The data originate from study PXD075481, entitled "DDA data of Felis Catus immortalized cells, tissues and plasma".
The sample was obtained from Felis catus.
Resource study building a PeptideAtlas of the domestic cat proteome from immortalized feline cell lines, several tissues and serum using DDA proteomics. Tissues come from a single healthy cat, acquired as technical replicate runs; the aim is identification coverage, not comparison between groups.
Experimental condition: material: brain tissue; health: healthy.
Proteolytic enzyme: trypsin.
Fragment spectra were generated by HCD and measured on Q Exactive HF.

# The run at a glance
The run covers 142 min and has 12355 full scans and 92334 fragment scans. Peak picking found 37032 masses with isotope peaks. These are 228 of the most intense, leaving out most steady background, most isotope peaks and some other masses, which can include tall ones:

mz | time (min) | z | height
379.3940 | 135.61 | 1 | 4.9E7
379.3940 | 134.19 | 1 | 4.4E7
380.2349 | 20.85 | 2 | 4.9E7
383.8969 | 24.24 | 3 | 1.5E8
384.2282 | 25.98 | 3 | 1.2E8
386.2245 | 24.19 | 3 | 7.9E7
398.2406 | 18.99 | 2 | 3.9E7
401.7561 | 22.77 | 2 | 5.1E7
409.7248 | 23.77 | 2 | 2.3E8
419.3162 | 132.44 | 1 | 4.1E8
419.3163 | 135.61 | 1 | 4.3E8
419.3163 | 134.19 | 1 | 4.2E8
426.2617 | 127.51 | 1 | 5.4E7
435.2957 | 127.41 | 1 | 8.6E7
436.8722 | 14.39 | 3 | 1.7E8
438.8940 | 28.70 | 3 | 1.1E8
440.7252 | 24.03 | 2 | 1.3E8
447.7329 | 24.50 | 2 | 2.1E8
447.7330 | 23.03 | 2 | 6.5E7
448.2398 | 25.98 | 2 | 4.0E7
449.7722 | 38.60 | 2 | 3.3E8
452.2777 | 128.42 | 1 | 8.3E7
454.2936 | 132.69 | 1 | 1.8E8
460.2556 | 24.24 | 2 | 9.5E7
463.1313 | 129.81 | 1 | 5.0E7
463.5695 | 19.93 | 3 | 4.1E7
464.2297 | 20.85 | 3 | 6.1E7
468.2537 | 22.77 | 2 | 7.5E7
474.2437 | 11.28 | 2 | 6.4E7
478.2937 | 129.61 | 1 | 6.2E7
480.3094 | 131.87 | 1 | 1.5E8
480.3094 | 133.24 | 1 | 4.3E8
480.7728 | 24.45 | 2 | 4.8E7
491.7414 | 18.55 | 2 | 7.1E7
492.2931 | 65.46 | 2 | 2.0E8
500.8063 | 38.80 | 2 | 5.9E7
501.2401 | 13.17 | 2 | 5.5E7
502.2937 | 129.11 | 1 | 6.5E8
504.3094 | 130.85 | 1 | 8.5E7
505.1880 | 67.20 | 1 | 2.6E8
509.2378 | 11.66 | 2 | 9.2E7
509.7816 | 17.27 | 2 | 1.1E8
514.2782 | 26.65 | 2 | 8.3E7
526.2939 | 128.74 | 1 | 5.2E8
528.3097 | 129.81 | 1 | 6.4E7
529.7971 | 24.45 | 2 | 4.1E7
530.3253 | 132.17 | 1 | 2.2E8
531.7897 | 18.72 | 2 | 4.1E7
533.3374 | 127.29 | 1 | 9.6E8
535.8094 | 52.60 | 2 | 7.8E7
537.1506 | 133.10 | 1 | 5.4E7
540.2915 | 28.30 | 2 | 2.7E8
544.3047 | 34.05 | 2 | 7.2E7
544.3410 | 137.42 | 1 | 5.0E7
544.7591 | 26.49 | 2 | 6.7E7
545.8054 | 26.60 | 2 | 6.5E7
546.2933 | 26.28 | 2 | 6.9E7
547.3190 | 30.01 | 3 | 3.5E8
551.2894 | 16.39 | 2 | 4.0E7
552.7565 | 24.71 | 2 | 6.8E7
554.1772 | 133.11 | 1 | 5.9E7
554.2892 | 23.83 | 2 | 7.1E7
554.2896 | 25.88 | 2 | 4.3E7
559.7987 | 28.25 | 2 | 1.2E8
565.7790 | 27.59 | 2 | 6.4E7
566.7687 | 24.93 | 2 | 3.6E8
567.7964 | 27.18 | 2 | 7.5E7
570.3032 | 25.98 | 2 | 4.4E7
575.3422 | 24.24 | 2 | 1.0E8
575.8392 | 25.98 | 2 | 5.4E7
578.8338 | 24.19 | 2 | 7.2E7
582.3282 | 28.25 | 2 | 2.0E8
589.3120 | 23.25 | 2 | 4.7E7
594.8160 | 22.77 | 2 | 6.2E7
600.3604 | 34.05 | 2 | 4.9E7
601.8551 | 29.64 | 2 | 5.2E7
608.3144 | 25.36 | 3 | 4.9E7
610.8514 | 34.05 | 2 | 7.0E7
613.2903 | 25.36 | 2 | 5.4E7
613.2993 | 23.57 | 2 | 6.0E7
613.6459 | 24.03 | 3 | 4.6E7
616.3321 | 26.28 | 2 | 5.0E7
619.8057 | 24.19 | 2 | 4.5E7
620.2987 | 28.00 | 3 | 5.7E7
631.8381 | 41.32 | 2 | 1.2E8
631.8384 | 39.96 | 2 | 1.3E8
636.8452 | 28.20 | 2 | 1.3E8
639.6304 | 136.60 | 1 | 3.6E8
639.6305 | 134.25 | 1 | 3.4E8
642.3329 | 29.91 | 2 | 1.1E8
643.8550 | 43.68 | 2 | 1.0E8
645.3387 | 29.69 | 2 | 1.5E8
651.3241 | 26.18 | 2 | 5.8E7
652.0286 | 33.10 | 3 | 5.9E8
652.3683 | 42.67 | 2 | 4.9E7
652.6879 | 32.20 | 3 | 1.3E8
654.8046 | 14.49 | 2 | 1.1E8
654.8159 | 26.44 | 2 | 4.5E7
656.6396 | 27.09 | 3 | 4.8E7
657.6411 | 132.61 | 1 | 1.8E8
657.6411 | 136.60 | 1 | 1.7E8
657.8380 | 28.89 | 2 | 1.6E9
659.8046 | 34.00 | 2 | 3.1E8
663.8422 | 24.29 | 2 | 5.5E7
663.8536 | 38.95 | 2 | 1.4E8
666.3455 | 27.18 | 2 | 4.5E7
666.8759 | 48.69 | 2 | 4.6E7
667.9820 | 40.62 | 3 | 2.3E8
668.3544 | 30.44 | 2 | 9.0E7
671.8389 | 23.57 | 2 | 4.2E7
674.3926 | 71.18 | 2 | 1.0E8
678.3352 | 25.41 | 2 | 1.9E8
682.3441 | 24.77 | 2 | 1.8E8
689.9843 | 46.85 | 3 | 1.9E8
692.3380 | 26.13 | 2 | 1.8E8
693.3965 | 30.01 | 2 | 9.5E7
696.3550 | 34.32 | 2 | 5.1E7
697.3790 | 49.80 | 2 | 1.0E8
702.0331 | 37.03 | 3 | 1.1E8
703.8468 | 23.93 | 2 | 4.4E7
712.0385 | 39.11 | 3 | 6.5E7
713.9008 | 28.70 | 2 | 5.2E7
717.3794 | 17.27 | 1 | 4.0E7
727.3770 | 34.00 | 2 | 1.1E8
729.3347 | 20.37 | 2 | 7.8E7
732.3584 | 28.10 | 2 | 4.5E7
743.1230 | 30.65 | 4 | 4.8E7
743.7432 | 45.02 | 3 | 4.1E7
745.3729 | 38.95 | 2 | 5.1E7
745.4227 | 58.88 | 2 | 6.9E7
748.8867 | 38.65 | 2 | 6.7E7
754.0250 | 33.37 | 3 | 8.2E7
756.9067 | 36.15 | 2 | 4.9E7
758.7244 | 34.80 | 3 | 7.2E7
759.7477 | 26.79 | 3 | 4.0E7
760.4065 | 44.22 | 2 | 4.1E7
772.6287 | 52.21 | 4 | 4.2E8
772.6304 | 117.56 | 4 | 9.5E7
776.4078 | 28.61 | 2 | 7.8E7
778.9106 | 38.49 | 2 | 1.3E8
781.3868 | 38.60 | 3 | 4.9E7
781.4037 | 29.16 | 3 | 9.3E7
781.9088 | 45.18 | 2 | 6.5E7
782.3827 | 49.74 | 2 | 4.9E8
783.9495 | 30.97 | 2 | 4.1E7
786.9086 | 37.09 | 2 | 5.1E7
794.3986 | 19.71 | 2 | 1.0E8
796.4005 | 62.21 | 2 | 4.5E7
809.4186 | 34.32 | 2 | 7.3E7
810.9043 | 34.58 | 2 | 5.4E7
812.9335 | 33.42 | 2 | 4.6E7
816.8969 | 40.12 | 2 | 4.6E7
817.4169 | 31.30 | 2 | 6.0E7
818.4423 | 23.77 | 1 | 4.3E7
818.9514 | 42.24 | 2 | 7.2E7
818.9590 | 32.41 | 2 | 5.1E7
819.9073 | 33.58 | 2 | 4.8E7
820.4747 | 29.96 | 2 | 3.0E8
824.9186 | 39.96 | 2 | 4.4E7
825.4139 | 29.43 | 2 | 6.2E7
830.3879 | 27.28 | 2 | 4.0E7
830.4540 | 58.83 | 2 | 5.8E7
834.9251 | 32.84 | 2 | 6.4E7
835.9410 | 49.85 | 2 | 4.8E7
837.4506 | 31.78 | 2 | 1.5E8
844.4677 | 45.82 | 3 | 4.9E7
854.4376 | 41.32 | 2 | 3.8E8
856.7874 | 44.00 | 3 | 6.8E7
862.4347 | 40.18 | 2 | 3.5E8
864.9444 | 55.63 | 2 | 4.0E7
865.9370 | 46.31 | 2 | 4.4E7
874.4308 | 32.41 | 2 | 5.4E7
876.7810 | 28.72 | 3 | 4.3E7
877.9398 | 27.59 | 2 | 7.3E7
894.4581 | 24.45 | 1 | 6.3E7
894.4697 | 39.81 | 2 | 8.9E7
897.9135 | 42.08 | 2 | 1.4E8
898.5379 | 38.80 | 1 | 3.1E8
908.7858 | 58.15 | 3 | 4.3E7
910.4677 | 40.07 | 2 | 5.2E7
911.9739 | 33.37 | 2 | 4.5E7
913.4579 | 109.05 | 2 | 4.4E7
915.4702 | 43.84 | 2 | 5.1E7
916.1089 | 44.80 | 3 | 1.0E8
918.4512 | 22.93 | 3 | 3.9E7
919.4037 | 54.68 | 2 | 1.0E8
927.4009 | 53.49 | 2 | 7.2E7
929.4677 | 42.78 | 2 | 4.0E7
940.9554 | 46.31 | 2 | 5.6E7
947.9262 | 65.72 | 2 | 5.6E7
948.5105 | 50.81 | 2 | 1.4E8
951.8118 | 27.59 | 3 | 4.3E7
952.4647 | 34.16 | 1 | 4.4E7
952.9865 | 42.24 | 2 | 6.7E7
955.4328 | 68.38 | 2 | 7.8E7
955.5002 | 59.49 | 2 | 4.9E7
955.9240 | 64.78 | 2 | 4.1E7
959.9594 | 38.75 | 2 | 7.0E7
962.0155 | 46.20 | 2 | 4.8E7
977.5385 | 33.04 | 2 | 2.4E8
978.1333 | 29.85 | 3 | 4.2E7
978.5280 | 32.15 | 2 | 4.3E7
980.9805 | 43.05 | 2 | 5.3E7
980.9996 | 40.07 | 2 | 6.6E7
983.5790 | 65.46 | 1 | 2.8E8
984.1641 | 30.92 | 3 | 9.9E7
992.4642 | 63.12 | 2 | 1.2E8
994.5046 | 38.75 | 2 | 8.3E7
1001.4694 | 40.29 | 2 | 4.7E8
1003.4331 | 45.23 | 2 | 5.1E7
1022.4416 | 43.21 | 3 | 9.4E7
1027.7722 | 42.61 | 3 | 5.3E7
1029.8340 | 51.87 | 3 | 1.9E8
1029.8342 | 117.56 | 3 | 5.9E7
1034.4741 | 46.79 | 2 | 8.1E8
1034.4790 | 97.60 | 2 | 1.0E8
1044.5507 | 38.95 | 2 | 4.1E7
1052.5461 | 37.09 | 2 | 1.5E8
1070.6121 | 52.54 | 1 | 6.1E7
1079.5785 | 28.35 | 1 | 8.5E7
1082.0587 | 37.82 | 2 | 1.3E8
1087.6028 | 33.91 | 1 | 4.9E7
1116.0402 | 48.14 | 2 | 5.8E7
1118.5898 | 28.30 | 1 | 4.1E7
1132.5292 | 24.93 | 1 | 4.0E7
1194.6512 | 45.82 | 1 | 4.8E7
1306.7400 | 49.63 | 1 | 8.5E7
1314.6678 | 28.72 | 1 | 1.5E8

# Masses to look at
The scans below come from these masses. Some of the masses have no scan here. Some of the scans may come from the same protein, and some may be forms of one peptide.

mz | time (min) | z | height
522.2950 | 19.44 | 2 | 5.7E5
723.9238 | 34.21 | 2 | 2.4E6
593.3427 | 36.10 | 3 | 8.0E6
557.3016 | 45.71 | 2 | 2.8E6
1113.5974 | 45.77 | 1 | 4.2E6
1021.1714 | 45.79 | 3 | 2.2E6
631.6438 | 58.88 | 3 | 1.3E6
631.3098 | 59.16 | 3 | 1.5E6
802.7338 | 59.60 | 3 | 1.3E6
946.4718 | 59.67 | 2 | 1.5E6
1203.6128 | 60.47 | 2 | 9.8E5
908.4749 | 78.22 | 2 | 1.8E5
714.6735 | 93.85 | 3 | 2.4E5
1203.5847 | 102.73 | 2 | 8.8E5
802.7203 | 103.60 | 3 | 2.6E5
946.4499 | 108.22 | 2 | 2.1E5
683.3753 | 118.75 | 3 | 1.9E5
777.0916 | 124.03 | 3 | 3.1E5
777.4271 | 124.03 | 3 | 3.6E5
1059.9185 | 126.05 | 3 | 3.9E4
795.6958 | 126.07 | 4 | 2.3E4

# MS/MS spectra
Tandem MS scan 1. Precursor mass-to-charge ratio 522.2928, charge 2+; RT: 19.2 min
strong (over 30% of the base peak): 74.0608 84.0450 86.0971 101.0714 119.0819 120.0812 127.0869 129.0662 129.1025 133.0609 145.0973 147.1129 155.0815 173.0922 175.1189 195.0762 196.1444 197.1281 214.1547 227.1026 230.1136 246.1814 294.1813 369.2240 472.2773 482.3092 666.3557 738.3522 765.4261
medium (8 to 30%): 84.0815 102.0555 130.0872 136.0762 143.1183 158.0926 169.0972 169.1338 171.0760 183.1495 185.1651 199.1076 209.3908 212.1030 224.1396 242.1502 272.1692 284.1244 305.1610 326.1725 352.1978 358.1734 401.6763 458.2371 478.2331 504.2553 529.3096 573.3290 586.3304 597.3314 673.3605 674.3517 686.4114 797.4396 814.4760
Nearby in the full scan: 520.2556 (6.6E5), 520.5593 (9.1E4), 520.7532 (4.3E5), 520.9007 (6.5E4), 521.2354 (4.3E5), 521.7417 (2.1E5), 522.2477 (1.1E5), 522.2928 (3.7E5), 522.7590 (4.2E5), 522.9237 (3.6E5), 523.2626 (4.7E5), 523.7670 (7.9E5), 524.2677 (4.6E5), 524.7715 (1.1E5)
Hits: {"TQQLTPEVK": "99%"}
Peak assignments: {"74.0608": "a1", "84.0450": "immonium E-H2O", "84.0815": "immonium K-NH3", "86.0971": "immonium L/I", "101.0714": "immonium Q", "102.0555": "immonium E", "129.1025": "y1-H2O", "130.0872": "y1-NH3", "147.1129": "y1", "212.1030": "b2-H2O", "230.1136": "b2", "246.1814": "y2", "326.1725": "internal PEV", "358.1734": "b3", "472.2773": "y4", "573.3290": "y5", "686.4114": "y6", "797.4396": "y7-NH3", "814.4760": "y7"}

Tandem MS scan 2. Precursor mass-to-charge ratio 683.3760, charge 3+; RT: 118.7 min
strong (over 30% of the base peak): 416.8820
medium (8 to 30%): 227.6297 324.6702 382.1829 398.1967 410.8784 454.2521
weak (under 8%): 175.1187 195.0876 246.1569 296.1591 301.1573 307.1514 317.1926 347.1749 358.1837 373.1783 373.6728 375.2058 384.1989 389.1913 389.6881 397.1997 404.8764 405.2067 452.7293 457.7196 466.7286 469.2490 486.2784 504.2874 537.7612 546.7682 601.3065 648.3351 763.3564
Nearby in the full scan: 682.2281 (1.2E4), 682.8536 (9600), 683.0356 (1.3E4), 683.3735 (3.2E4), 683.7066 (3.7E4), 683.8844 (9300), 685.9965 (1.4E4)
Hits: no reliable match

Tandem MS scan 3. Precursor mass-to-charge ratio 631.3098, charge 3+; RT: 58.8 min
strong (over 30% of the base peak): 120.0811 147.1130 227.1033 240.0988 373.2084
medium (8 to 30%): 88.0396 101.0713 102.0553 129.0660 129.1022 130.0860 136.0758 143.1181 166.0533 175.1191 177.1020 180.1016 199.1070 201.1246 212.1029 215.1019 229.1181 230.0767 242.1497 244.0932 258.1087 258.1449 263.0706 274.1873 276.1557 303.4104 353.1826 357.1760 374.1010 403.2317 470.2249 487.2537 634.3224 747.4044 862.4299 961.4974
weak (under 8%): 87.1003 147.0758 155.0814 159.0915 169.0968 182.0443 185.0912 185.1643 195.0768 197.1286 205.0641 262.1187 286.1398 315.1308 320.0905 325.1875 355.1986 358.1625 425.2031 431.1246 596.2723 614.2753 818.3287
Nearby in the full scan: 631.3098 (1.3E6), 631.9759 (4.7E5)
Hits: {"EQLQDM(ox)GLVDLFNPEK": "99%"}
Peak assignments: {"88.0396": "immonium D", "101.0713": "immonium Q", "102.0553": "a1", "120.0811": "immonium F", "129.1022": "y1-H2O", "130.0860": "y1-NH3", "147.1130": "y1", "199.1070": "internal PE-CO", "201.1246": "internal DL-CO", "205.0641": "internal M(ox)G", "212.1029": "internal NP", "215.1019": "internal VD", "227.1033": "internal PE", "229.1181": "internal DL", "240.0988": "b2-H2O", "242.1497": "internal QL", "244.0932": "internal QD", "258.1087": "b2", "258.1449": "y2-H2O", "262.1187": "internal FN", "263.0706": "internal DM(ox)", "276.1557": "y2", "320.0905": "internal DM(ox)G", "353.1826": "b3-H2O", "355.1986": "y3-H2O", "357.1760": "internal LQD", "373.2084": "y3", "470.2249": "y4-NH3", "487.2537": "y4", "596.2723": "b5-H2O", "614.2753": "b5", "634.3224": "y5", "747.4044": "y6", "818.3287": "b7", "862.4299": "y7", "961.4974": "y8"}

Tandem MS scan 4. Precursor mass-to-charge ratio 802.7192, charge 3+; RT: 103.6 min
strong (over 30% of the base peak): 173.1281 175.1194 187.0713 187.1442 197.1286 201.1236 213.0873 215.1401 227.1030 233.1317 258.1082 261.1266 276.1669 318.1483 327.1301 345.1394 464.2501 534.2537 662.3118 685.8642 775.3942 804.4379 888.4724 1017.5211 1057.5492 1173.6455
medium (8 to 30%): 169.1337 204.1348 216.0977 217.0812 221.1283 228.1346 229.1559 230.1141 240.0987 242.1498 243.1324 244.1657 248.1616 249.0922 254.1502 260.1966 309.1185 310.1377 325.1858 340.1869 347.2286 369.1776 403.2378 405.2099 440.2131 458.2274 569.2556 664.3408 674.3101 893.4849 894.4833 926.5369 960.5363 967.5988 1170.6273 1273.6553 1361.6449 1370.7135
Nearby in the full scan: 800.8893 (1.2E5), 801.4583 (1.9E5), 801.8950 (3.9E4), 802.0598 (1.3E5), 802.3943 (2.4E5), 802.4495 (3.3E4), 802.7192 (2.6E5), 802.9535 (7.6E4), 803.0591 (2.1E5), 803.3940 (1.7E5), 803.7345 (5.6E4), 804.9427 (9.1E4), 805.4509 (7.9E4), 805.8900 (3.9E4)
Hits: {"EATFNSLLC(cam)PPDTGVSEQLSLK": "90%"}
Peak assignments: {"260.1966": "y2", "347.2286": "y3", "685.8642": "y13²⁺", "804.4379": "y7", "960.5363": "y9", "1273.6553": "y12", "1370.7135": "y13"}

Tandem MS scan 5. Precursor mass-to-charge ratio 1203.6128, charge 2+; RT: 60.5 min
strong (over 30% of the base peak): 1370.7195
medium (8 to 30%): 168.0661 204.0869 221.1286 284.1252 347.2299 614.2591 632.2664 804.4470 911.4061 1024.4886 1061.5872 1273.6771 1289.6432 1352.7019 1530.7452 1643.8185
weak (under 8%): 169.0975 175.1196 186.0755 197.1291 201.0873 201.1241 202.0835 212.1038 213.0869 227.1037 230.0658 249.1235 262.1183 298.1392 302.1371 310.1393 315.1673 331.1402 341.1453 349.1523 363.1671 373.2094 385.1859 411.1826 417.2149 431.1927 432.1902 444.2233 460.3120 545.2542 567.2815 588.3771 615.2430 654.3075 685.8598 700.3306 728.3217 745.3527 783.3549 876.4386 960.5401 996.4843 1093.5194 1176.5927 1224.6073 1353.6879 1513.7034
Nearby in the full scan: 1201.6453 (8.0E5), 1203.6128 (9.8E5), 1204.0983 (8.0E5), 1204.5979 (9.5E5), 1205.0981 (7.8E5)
Same neutral mass as scan 4, in a different charge state, but 43 min earlier. Shared peaks include scan 4's y3, y7, y9, y12, y13 and y13²⁺.
Hits: {"EATFNSLLC(cam)PPDTGVSEQLSLK": "99%"}
Peak assignments: {"201.0873": "b2", "201.1241": "internal SL", "202.0835": "internal NS", "213.0869": "internal PD", "221.1286": "internal TF-CO", "249.1235": "internal TF", "262.1183": "internal FN", "284.1252": "b3-H2O", "302.1371": "b3", "310.1393": "internal PPD", "315.1673": "internal NSL", "331.1402": "internal FNS-H2O", "347.2299": "y3", "349.1523": "internal FNS", "363.1671": "internal TFN", "431.1927": "b4-H2O", "460.3120": "y4", "567.2815": "internal PPDTGV", "588.3771": "y5", "632.2664": "b6-H2O", "685.8598": "y13²⁺", "745.3527": "b7-H2O", "804.4470": "y7", "876.4386": "b8", "960.5401": "y9", "1061.5872": "y10", "1176.5927": "y11", "1273.6771": "y12", "1352.7019": "y13-H2O", "1353.6879": "y13-NH3", "1370.7195": "y13", "1513.7034": "y14-NH3", "1530.7452": "y14", "1643.8185": "y15"}

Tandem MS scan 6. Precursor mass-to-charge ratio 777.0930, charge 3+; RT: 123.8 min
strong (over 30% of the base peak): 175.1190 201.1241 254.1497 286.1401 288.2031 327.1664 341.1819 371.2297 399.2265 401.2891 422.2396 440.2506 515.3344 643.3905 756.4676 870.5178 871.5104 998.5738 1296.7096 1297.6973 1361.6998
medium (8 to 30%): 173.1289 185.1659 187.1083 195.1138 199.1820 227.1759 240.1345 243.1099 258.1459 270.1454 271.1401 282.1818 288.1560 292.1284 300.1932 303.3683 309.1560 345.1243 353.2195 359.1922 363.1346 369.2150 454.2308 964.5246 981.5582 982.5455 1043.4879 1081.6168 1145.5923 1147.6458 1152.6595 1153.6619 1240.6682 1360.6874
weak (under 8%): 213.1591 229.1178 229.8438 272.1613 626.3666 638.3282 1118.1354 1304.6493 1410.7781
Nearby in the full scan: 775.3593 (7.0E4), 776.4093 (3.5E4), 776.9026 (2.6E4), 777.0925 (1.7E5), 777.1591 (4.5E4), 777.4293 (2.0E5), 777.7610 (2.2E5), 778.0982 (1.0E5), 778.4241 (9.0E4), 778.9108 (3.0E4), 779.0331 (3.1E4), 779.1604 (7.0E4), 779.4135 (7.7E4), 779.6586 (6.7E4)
Hits: {"ASISVLGDILGSAM(ox)QNIQNLLR": "99%"}
Peak assignments: {"173.1289": "internal SI-CO", "175.1190": "y1", "185.1659": "internal VL-CO", "187.1083": "internal SV", "199.1820": "internal IL-CO", "201.1241": "internal SI", "213.1591": "internal VL", "227.1759": "internal IL", "229.1178": "internal DI", "240.1345": "internal LGS-H2O", "243.1099": "internal QN", "254.1497": "b3-H2O", "258.1459": "internal LGS", "270.1454": "internal SIS-H2O", "272.1613": "b3", "282.1818": "internal ISV-H2O", "286.1401": "internal LGD", "288.1560": "internal SIS", "288.2031": "y2", "300.1932": "internal ISV", "341.1819": "b4-H2O", "359.1922": "b4", "363.1346": "internal GSAM(ox)", "371.2297": "internal ILGS", "399.2265": "internal LGDI", "401.2891": "y3", "440.2506": "b5-H2O", "515.3344": "y4", "626.3666": "y5-NH3", "643.3905": "y5", "756.4676": "y6", "870.5178": "y7", "981.5582": "y8-NH3", "998.5738": "y8", "1081.6168": "y9-CH4SO", "1145.5923": "y9", "1296.7096": "y12-CH4SO", "1360.6874": "y12"}

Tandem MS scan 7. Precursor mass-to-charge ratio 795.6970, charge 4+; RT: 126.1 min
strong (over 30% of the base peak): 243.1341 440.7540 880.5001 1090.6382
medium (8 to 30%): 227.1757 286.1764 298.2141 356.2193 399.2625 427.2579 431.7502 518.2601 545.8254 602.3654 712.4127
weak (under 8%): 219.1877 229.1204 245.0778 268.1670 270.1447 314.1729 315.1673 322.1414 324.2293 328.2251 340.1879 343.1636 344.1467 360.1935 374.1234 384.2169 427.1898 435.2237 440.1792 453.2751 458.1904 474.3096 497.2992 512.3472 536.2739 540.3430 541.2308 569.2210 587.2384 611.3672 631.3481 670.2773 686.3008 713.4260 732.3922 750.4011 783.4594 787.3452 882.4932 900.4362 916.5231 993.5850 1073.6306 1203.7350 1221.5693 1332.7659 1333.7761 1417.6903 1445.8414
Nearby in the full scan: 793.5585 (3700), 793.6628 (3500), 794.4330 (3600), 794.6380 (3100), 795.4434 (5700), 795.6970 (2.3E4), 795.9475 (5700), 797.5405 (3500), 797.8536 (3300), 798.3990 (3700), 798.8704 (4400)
Hits: {"GGVEDEVTLSAYITIALLEIPLPATHTVVR with an M+2 precursor": "99%"}
Peak assignments: {"227.1757": "internal LL", "229.1204": "internal VE", "243.1341": "internal LE", "245.0778": "internal ED", "268.1670": "internal TIA-H2O", "270.1447": "internal PAT", "286.1764": "internal TIA", "298.2141": "internal IAL", "315.1673": "a4", "322.1414": "internal SAY", "324.2293": "internal IPL", "328.2251": "internal ITI", "340.1879": "internal EIP", "343.1636": "b4", "344.1467": "internal VED", "356.2193": "internal LLE", "374.1234": "internal EDE", "399.2625": "internal ITIA", "427.2579": "internal ALLE", "431.7502": "y8-H2O²⁺", "435.2237": "internal LSAY", "440.1792": "b5-H2O", "440.7540": "y8²⁺", "453.2751": "internal LEIP", "458.1904": "b5", "474.3096": "y4", "497.2992": "y9²⁺", "545.8254": "y10²⁺", "569.2210": "b6-H2O", "587.2384": "b6", "602.3654": "y11²⁺", "611.3672": "y5", "686.3008": "b7", "712.4127": "y6", "783.4594": "y7", "787.3452": "b8", "880.5001": "y8", "900.4362": "b9", "993.5850": "y9", "1073.6306": "y10-NH3", "1090.6382": "y10", "1203.7350": "y11", "1221.5693": "b12", "1332.7659": "y12", "1333.7761": "y12 iso1", "1417.6903": "b14-H2O", "1445.8414": "y13"}

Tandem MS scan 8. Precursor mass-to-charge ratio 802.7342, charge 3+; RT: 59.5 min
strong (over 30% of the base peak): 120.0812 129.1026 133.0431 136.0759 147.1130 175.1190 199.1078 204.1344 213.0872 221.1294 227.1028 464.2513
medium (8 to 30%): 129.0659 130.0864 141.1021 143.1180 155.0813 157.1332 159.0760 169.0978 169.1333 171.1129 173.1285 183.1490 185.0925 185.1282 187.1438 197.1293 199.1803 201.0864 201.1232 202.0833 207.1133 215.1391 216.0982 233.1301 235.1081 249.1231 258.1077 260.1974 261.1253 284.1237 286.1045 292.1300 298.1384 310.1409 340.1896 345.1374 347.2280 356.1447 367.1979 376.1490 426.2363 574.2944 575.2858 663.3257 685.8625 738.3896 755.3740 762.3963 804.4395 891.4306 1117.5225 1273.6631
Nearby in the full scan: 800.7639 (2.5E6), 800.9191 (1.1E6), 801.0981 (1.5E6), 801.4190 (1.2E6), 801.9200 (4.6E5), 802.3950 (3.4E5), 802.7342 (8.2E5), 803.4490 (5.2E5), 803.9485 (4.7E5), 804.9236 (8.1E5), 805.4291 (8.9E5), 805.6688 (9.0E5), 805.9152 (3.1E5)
Same neutral mass as scan 5, in a different charge state. Shared peaks include that scan's b2, y3, y7, y12 and y13²⁺.
Hits: {"EATFNSLLC(cam)PPDTGVSEQLSLK": "90%"}
Peak assignments: {"120.0812": "immonium F", "129.1026": "y1-H2O", "130.0864": "y1-NH3", "133.0431": "immonium C(cam)", "147.1130": "y1", "201.0864": "b2", "260.1974": "y2", "284.1237": "b3-H2O", "347.2280": "y3", "685.8625": "y13²⁺", "804.4395": "y7", "1273.6631": "y12"}

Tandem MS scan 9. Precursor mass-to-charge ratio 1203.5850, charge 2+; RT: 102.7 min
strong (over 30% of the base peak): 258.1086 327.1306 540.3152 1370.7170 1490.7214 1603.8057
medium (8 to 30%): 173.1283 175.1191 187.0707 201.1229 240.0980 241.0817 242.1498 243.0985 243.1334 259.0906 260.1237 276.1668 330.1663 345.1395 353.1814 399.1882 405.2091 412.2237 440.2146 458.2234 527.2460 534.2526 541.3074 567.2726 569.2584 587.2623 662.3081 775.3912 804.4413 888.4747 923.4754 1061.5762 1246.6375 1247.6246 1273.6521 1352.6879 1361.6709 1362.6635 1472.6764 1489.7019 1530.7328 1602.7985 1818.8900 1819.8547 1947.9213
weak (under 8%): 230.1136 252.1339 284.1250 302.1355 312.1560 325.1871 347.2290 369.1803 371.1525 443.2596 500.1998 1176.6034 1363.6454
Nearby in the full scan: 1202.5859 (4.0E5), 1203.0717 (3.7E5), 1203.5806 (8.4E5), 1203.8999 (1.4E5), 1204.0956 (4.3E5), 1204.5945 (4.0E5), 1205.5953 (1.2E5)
Same neutral mass as scan 4, in a different charge state. The peaks in common include that scan's y3, y7, y12 and y13.
Hits: {"EATFNSLLC(cam)PPDTGVSEQLSLK": "90%"}
Peak assignments: {"284.1250": "b3-H2O", "302.1355": "b3", "347.2290": "y3", "804.4413": "y7", "1061.5762": "y10", "1176.6034": "y11", "1273.6521": "y12", "1352.6879": "y13-H2O", "1370.7170": "y13", "1530.7328": "y14"}

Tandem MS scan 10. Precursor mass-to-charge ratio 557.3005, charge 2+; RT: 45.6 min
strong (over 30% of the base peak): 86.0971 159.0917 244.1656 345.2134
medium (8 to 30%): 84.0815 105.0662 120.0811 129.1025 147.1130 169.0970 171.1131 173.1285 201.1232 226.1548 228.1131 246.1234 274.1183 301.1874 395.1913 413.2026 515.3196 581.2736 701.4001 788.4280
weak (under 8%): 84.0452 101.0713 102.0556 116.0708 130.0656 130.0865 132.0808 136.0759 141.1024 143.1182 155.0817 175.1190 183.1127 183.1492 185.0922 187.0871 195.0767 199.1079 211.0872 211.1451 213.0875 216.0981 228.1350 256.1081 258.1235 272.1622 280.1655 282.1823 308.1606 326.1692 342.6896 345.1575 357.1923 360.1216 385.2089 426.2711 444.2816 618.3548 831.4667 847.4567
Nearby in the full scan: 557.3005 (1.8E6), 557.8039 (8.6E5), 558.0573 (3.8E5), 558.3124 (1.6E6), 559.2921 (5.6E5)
Hits: {"(pyro)-QTLSWAVTPK": "99%"}
Peak assignments: {"84.0452": "a1", "84.0815": "immonium K-NH3", "86.0971": "immonium L/I", "101.0713": "immonium Q", "129.1025": "y1-H2O", "130.0865": "y1-NH3", "143.1182": "internal AV-CO", "147.1130": "y1", "159.0917": "immonium W", "171.1131": "internal AV", "173.1285": "internal LS-CO", "183.1127": "internal LS-H2O", "185.0922": "a2", "195.0767": "b2-H2O", "199.1079": "internal TP", "201.1232": "internal LS", "213.0875": "b2", "226.1548": "y2-H2O", "244.1656": "y2", "246.1234": "internal SW-CO", "256.1081": "internal SW-H2O", "258.1235": "internal WA", "272.1622": "internal AVT", "274.1183": "internal SW", "308.1606": "b3-H2O", "326.1692": "b3", "342.6896": "y6-NH3²⁺", "345.1575": "internal SWA", "345.2134": "y3", "357.1923": "internal WAV", "385.2089": "a4", "395.1913": "b4-H2O", "413.2026": "b4", "426.2711": "y4-H2O", "444.2816": "y4", "515.3196": "y5", "581.2736": "b5-H2O", "701.4001": "y6", "788.4280": "y7"}

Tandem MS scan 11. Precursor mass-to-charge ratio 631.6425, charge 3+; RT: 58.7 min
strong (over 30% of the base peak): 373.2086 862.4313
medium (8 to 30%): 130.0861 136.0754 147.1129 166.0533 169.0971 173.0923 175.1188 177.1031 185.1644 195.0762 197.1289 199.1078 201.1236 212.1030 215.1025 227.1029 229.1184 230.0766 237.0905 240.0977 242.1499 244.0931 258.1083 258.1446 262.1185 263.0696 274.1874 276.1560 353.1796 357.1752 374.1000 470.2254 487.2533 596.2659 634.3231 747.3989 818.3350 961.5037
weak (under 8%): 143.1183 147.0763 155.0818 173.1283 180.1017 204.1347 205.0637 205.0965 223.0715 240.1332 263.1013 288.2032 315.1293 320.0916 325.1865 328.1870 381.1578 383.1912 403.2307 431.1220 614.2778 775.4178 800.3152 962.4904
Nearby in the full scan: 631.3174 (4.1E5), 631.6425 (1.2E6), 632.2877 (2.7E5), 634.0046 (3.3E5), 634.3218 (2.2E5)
Hits: {"EQLQDM(ox)GLVDLFNPEK with an M+1 precursor": "99%"}
Peak assignments: {"130.0861": "y1-NH3", "147.1129": "y1", "199.1078": "internal PE-CO", "201.1236": "internal DL-CO", "205.0637": "internal M(ox)G", "212.1030": "internal NP", "215.1025": "internal VD", "227.1029": "internal PE", "229.1184": "internal DL", "240.0977": "b2-H2O", "242.1499": "internal QL", "244.0931": "internal QD", "258.1083": "b2", "258.1446": "y2-H2O", "262.1185": "internal FN", "263.0696": "internal DM(ox)", "276.1560": "y2", "320.0916": "internal DM(ox)G", "328.1870": "internal LVD", "353.1796": "b3-H2O", "357.1752": "internal LQD", "373.2086": "y3", "470.2254": "y4-NH3", "487.2533": "y4", "596.2659": "b5-H2O", "614.2778": "b5", "634.3231": "y5", "747.3989": "y6", "818.3350": "b7", "862.4313": "y7", "961.5037": "y8"}

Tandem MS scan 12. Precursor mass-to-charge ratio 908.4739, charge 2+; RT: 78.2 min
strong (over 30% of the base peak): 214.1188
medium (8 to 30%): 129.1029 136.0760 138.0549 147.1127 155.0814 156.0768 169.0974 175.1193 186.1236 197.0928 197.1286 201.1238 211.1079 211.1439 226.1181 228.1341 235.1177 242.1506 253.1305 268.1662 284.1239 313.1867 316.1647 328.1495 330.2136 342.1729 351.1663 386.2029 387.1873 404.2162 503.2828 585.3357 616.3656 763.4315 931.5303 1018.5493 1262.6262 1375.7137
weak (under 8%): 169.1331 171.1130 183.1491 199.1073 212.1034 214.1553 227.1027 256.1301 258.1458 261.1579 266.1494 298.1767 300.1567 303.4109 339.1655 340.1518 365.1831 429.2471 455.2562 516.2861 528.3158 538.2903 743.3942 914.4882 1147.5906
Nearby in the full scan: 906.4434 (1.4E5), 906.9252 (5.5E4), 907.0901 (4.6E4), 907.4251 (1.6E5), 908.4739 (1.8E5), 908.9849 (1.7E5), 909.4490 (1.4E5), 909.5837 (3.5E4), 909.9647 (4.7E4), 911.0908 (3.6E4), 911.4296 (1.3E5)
Hits: {"VNVQLDESPAFLVQEK": "99%"}
Peak assignments: {"129.1029": "y1-H2O", "147.1127": "y1", "169.0974": "internal PA", "186.1236": "a2", "197.0928": "b2-NH3", "214.1188": "b2", "214.1553": "internal QL-CO", "228.1341": "internal VQ", "242.1506": "internal QL", "256.1301": "internal SPA", "258.1458": "y2-H2O", "261.1579": "internal FL", "313.1867": "b3", "316.1647": "internal PAF", "386.2029": "y3-H2O", "387.1873": "y3-NH3", "404.2162": "y3", "429.2471": "internal PAFL", "503.2828": "y4", "528.3158": "internal PAFLV", "616.3656": "y5", "763.4315": "y6", "914.4882": "y8-NH3", "931.5303": "y8", "1018.5493": "y9", "1147.5906": "y10", "1262.6262": "y11", "1375.7137": "y12"}

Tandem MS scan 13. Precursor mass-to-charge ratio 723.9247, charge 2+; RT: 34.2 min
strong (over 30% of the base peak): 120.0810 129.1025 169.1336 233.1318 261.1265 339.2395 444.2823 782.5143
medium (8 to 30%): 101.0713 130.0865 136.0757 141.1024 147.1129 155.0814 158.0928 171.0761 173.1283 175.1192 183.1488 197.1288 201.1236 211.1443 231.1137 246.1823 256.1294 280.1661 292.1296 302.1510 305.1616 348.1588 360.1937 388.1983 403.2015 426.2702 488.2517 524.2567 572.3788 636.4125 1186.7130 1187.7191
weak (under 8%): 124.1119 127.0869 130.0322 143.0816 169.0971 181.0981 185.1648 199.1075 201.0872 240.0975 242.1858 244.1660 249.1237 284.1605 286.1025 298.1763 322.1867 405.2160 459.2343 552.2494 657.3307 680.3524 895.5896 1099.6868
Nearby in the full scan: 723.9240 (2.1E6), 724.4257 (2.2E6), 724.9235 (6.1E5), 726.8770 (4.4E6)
Hits: {"M(ox)LSGFIPLKPTVK": "99%"}
Peak assignments: {"120.0810": "immonium F", "129.1025": "y1-H2O", "130.0865": "y1-NH3", "147.1129": "y1", "173.1283": "internal LS-CO", "181.0981": "internal PT-H2O", "183.1488": "internal IP-CO", "197.1288": "b2-CH4SO", "199.1075": "internal PT", "201.1236": "internal LS", "211.1443": "internal IP", "233.1318": "a2", "242.1858": "internal LK", "246.1823": "y2", "261.1265": "b2", "280.1661": "internal PTV-H2O", "284.1605": "b3-CH4SO", "292.1296": "internal SGF", "298.1763": "internal PTV", "339.2395": "internal PLK", "348.1588": "b3", "405.2160": "internal LSGF", "426.2702": "y4-H2O", "444.2823": "y4", "488.2517": "b5-CH4SO", "524.2567": "a5", "552.2494": "b5", "572.3788": "y5", "636.4125": "internal PLKPTV", "782.5143": "y7", "895.5896": "y8", "1099.6868": "y10", "1186.7130": "y11", "1187.7191": "y11 iso1"}

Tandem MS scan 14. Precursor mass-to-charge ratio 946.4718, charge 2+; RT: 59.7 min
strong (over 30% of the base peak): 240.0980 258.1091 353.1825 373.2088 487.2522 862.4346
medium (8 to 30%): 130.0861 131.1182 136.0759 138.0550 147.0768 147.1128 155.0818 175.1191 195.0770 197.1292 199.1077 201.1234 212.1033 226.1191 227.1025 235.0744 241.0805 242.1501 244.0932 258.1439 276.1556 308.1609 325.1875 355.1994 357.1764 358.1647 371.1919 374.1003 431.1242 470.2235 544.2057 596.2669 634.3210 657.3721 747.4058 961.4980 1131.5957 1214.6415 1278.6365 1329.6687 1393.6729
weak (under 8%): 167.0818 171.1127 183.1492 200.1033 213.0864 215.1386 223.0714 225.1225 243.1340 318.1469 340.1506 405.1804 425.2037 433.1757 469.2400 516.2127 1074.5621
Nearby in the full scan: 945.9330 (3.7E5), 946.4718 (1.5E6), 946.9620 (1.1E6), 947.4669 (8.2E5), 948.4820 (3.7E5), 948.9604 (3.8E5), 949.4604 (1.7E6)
Same neutral mass as scan 3, in a different charge state. The peaks in common include that scan's y1, y2, y3, y4, y5, y6, y7 and y8.
Hits: {"EQLQDM(ox)GLVDLFNPEK": "99%"}
Peak assignments: {"130.0861": "y1-NH3", "147.1128": "y1", "171.1127": "internal GL", "199.1077": "internal PE-CO", "212.1033": "internal NP", "227.1025": "internal PE", "240.0980": "b2-H2O", "241.0805": "b2-NH3", "242.1501": "internal QL", "244.0932": "internal QD", "258.1091": "b2", "258.1439": "y2-H2O", "276.1556": "y2", "318.1469": "internal M(ox)GL", "353.1825": "b3-H2O", "355.1994": "y3-H2O", "357.1764": "internal LQD", "371.1919": "b3", "373.2088": "y3", "433.1757": "internal DM(ox)GL", "469.2400": "y4-H2O", "470.2235": "y4-NH3", "487.2522": "y4", "596.2669": "b5-H2O", "634.3210": "y5", "747.4058": "y6", "862.4346": "y7", "961.4980": "y8", "1131.5957": "y10", "1214.6415": "y11-CH4SO", "1278.6365": "y11", "1329.6687": "y12-CH4SO", "1393.6729": "y12"}

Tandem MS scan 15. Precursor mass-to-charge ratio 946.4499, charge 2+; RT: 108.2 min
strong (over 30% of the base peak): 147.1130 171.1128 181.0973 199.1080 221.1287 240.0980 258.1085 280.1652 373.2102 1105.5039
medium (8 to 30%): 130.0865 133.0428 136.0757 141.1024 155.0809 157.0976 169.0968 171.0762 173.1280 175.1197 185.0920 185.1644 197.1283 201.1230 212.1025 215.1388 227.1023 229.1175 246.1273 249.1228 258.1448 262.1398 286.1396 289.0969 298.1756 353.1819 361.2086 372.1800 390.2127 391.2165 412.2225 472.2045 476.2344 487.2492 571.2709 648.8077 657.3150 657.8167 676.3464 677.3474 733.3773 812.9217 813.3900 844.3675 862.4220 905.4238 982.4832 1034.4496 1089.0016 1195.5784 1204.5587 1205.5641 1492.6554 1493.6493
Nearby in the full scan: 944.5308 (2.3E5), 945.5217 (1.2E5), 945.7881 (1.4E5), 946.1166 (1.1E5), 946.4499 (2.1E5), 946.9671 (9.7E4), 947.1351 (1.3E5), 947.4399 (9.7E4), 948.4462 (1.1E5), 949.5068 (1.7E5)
Same neutral mass as scan 3, at another charge, but 49 min later. Recurring here: scan 3's b2, y1, y3, y4 and y7.
Hits: {"EQLQDM(ox)GLVDLFNPEK": "90%"}
Peak assignments: {"130.0865": "y1-NH3", "147.1130": "y1", "240.0980": "b2-H2O", "258.1085": "b2", "258.1448": "y2-H2O", "353.1819": "b3-H2O", "373.2102": "y3", "487.2492": "y4", "862.4220": "y7"}
Likely interfering peptide: TFPTVNPSTGEVIC(cam)QVAEGDKEDVDK [z=3] - b2 249.1228, y2 262.1398, y3 361.2086, y4 476.2344, y6 733.3773, y8 905.4238, y10 1105.5039, y13 1492.6554

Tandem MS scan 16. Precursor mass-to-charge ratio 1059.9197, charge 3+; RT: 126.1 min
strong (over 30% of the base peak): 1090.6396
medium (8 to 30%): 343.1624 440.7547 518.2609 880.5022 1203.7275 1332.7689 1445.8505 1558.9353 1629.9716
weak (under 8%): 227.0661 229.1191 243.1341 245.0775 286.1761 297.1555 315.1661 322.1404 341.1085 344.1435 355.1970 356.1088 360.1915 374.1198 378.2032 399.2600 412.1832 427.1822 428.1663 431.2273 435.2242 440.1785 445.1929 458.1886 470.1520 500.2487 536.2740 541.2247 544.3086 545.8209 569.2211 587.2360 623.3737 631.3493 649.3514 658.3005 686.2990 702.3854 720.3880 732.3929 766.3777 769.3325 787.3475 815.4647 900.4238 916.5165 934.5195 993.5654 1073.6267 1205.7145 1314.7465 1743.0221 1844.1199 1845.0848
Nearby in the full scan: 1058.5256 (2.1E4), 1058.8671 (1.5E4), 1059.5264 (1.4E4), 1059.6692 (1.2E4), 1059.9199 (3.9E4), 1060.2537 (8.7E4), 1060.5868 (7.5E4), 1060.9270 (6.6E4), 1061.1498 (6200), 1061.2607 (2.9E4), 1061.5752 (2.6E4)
Hits: {"GGVEDEVTLSAYITIALLEIPLPATHTVVR": "99%"}
Peak assignments: {"227.0661": "internal ED-H2O", "229.1191": "internal VE", "243.1341": "internal LE", "245.0775": "internal ED", "286.1761": "internal TIA", "315.1661": "a4", "322.1404": "internal SAY", "343.1624": "b4", "344.1435": "internal VED", "356.1088": "internal EDE-H2O", "360.1915": "internal YIT-H2O", "374.1198": "internal EDE", "378.2032": "internal YIT", "399.2600": "internal ITIA", "435.2242": "internal LSAY", "440.1785": "b5-H2O", "440.7547": "y8²⁺", "445.1929": "internal DEVT", "458.1886": "b5", "545.8209": "y10²⁺", "569.2211": "b6-H2O", "587.2360": "b6", "686.2990": "b7", "769.3325": "b8-H2O", "787.3475": "b8", "880.5022": "y8", "900.4238": "b9", "1090.6396": "y10", "1203.7275": "y11", "1314.7465": "y12-H2O", "1332.7689": "y12", "1445.8505": "y13", "1558.9353": "y14", "1629.9716": "y15", "1844.1199": "y17"}

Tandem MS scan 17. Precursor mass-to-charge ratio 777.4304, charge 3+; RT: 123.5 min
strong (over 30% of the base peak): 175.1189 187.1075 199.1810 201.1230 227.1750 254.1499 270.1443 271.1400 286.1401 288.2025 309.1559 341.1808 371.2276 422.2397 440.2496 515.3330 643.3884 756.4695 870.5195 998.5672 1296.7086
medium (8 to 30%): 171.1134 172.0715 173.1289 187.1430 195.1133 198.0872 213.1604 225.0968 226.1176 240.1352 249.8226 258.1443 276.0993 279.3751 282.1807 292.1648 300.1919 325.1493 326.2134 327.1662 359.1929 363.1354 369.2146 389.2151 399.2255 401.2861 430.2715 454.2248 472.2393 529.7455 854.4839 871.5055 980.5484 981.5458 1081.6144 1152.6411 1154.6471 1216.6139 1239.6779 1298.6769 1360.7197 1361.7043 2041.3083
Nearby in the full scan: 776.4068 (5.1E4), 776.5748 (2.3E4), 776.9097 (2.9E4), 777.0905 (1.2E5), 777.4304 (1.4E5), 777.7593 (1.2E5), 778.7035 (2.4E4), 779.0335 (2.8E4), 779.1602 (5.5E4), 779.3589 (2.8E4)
Hits: {"ASISVLGDILGSAM(ox)QNIQNLLR with an M+1 precursor": "90%"}
Peak assignments: {"171.1134": "internal LG", "173.1289": "internal SI-CO", "175.1189": "y1", "187.1075": "internal SV", "199.1810": "internal IL-CO", "201.1230": "internal SI", "213.1604": "internal VL", "227.1750": "internal IL", "240.1352": "internal LGS-H2O", "254.1499": "b3-H2O", "258.1443": "internal LGS", "276.0993": "internal M(ox)Q", "282.1807": "internal ISV-H2O", "286.1401": "internal LGD", "288.2025": "y2", "300.1919": "internal ISV", "341.1808": "b4-H2O", "359.1929": "b4", "363.1354": "internal GSAM(ox)", "371.2276": "internal ILGS", "399.2255": "internal LGDI", "401.2861": "y3", "440.2496": "b5-H2O", "515.3330": "y4", "643.3884": "y5", "756.4695": "y6", "870.5195": "y7", "981.5458": "y8-NH3", "998.5672": "y8", "1081.6144": "y9-CH4SO", "1152.6411": "y10-CH4SO", "1239.6779": "y11-CH4SO", "1296.7086": "y12-CH4SO", "1360.7197": "y12"}

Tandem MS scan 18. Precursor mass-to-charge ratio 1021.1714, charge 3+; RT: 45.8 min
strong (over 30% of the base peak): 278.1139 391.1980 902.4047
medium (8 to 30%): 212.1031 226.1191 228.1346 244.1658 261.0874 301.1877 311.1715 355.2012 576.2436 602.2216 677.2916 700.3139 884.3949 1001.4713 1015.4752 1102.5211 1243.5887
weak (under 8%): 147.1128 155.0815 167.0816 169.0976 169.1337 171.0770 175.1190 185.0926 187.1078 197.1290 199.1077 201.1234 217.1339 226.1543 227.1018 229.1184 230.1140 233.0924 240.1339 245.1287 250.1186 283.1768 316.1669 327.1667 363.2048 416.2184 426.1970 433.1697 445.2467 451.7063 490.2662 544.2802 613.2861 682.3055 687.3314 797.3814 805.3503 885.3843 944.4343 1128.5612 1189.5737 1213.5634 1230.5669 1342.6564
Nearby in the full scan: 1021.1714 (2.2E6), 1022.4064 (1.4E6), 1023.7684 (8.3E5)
Hits: {"YNIVPEKEESPFALDVQTVPQTC(cam)DGPK": "99%"}
Peak assignments: {"147.1128": "y1", "155.0815": "internal GP", "167.0816": "internal SP-H2O", "169.1337": "internal VP-CO", "185.0926": "internal SP", "197.1290": "internal VP", "199.1077": "internal PE-CO", "201.1234": "internal TV", "212.1031": "internal QT-H2O", "217.1339": "internal PF-CO", "226.1191": "internal PQ", "226.1543": "y2-H2O", "227.1018": "internal PE", "228.1346": "internal NI", "229.1184": "internal LD", "230.1140": "internal QT", "244.1658": "y2", "245.1287": "internal PF", "250.1186": "a2", "261.0874": "b2-NH3", "278.1139": "b2", "283.1768": "y3-H2O", "301.1877": "y3", "316.1669": "internal PFA", "327.1667": "internal PQT", "363.2048": "a3", "391.1980": "b3", "416.2184": "y4", "451.7063": "y8²⁺", "490.2662": "b4", "544.2802": "internal PFALD", "576.2436": "y5", "602.2216": "internal PQTC(cam)D", "613.2861": "internal PEKEE", "677.2916": "y6", "700.3139": "internal PEKEES", "805.3503": "y7", "884.3949": "y8-H2O", "885.3843": "y8-NH3", "902.4047": "y8", "1001.4713": "y9", "1189.5737": "b10", "1213.5634": "y11-NH3"}

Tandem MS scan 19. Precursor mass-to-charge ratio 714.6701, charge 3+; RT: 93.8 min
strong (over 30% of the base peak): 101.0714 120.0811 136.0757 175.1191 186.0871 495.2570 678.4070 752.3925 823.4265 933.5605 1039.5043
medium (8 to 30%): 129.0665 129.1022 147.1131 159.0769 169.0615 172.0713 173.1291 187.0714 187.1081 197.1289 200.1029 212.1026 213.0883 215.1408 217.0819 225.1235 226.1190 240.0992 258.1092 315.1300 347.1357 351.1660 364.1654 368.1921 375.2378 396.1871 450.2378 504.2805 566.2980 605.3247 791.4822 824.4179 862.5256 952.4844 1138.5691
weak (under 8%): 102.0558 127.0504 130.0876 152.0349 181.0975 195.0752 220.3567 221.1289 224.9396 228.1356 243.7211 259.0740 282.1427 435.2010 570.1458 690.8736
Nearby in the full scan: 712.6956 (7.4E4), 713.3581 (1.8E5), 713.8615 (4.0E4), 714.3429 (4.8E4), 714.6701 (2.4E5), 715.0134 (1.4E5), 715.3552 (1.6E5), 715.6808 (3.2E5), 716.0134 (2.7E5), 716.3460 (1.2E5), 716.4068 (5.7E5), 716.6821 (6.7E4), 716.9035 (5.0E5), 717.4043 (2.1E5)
Hits: {"GQELTEM(ox)AQVSEAFTETVR": "99%"}
Peak assignments: {"101.0714": "immonium Q", "102.0558": "immonium E", "120.0811": "immonium F", "169.0615": "b2-NH3", "175.1191": "y1", "186.0871": "b2", "187.1081": "internal VS", "197.1289": "internal LT-H2O", "200.1029": "internal AQ", "215.1408": "internal LT", "217.0819": "internal SE", "228.1356": "internal QV", "240.0992": "internal QE-H2O", "258.1092": "internal QE", "315.1300": "b3", "347.1357": "internal M(ox)AQ", "368.1921": "y6-NH3²⁺", "375.2378": "y3", "504.2805": "y4", "605.3247": "y5", "752.3925": "y6", "823.4265": "y7", "952.4844": "y8", "1039.5043": "y9", "1138.5691": "y10"}

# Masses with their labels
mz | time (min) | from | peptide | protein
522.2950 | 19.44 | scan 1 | TQQLTPEVK | A2M
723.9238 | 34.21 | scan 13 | M(ox)LSGFIPLKPTVK | A2M
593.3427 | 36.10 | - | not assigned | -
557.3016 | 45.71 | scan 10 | (pyro)-QTLSWAVTPK | A2M
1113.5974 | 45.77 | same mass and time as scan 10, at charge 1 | (pyro)-QTLSWAVTPK | A2M
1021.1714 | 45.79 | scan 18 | YNIVPEKEESPFALDVQTVPQTC(cam)DGPK | A2M
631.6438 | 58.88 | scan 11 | EQLQDM(ox)GLVDLFNPEK with an M+1 precursor | SERPINC1
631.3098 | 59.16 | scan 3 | EQLQDM(ox)GLVDLFNPEK | SERPINC1
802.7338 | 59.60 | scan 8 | EATFNSLLC(cam)PPDTGVSEQLSLK | A2M
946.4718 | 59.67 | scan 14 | EQLQDM(ox)GLVDLFNPEK | SERPINC1
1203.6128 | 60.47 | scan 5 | EATFNSLLC(cam)PPDTGVSEQLSLK | A2M
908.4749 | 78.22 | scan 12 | VNVQLDESPAFLVQEK | A2M
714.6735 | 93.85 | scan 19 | GQELTEM(ox)AQVSEAFTETVR | A2M
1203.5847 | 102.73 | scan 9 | EATFNSLLC(cam)PPDTGVSEQLSLK | A2M
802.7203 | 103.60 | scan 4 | EATFNSLLC(cam)PPDTGVSEQLSLK | A2M
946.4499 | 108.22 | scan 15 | EQLQDM(ox)GLVDLFNPEK | SERPINC1
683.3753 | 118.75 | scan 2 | not assigned | -
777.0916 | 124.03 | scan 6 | ASISVLGDILGSAM(ox)QNIQNLLR | A2M
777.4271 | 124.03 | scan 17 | ASISVLGDILGSAM(ox)QNIQNLLR with an M+1 precursor | A2M
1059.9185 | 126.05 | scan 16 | GGVEDEVTLSAYITIALLEIPLPATHTVVR | A2M
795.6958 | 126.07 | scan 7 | GGVEDEVTLSAYITIALLEIPLPATHTVVR with an M+2 precursor | A2M

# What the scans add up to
- Scans 1, 4, 5, 6, 7, 8, 9, 10, 12, 13, 16, 17, 18 and 19: 9 peptides of Alpha-2-macroglobulin (A2M, A0ABI7YCN6). These scans cover residues 706-724, 816-831, 844-853, 903-924, 936-957, 983-991, 1083-1112, 1320-1346 and 1375-1387 of its 1464 residues.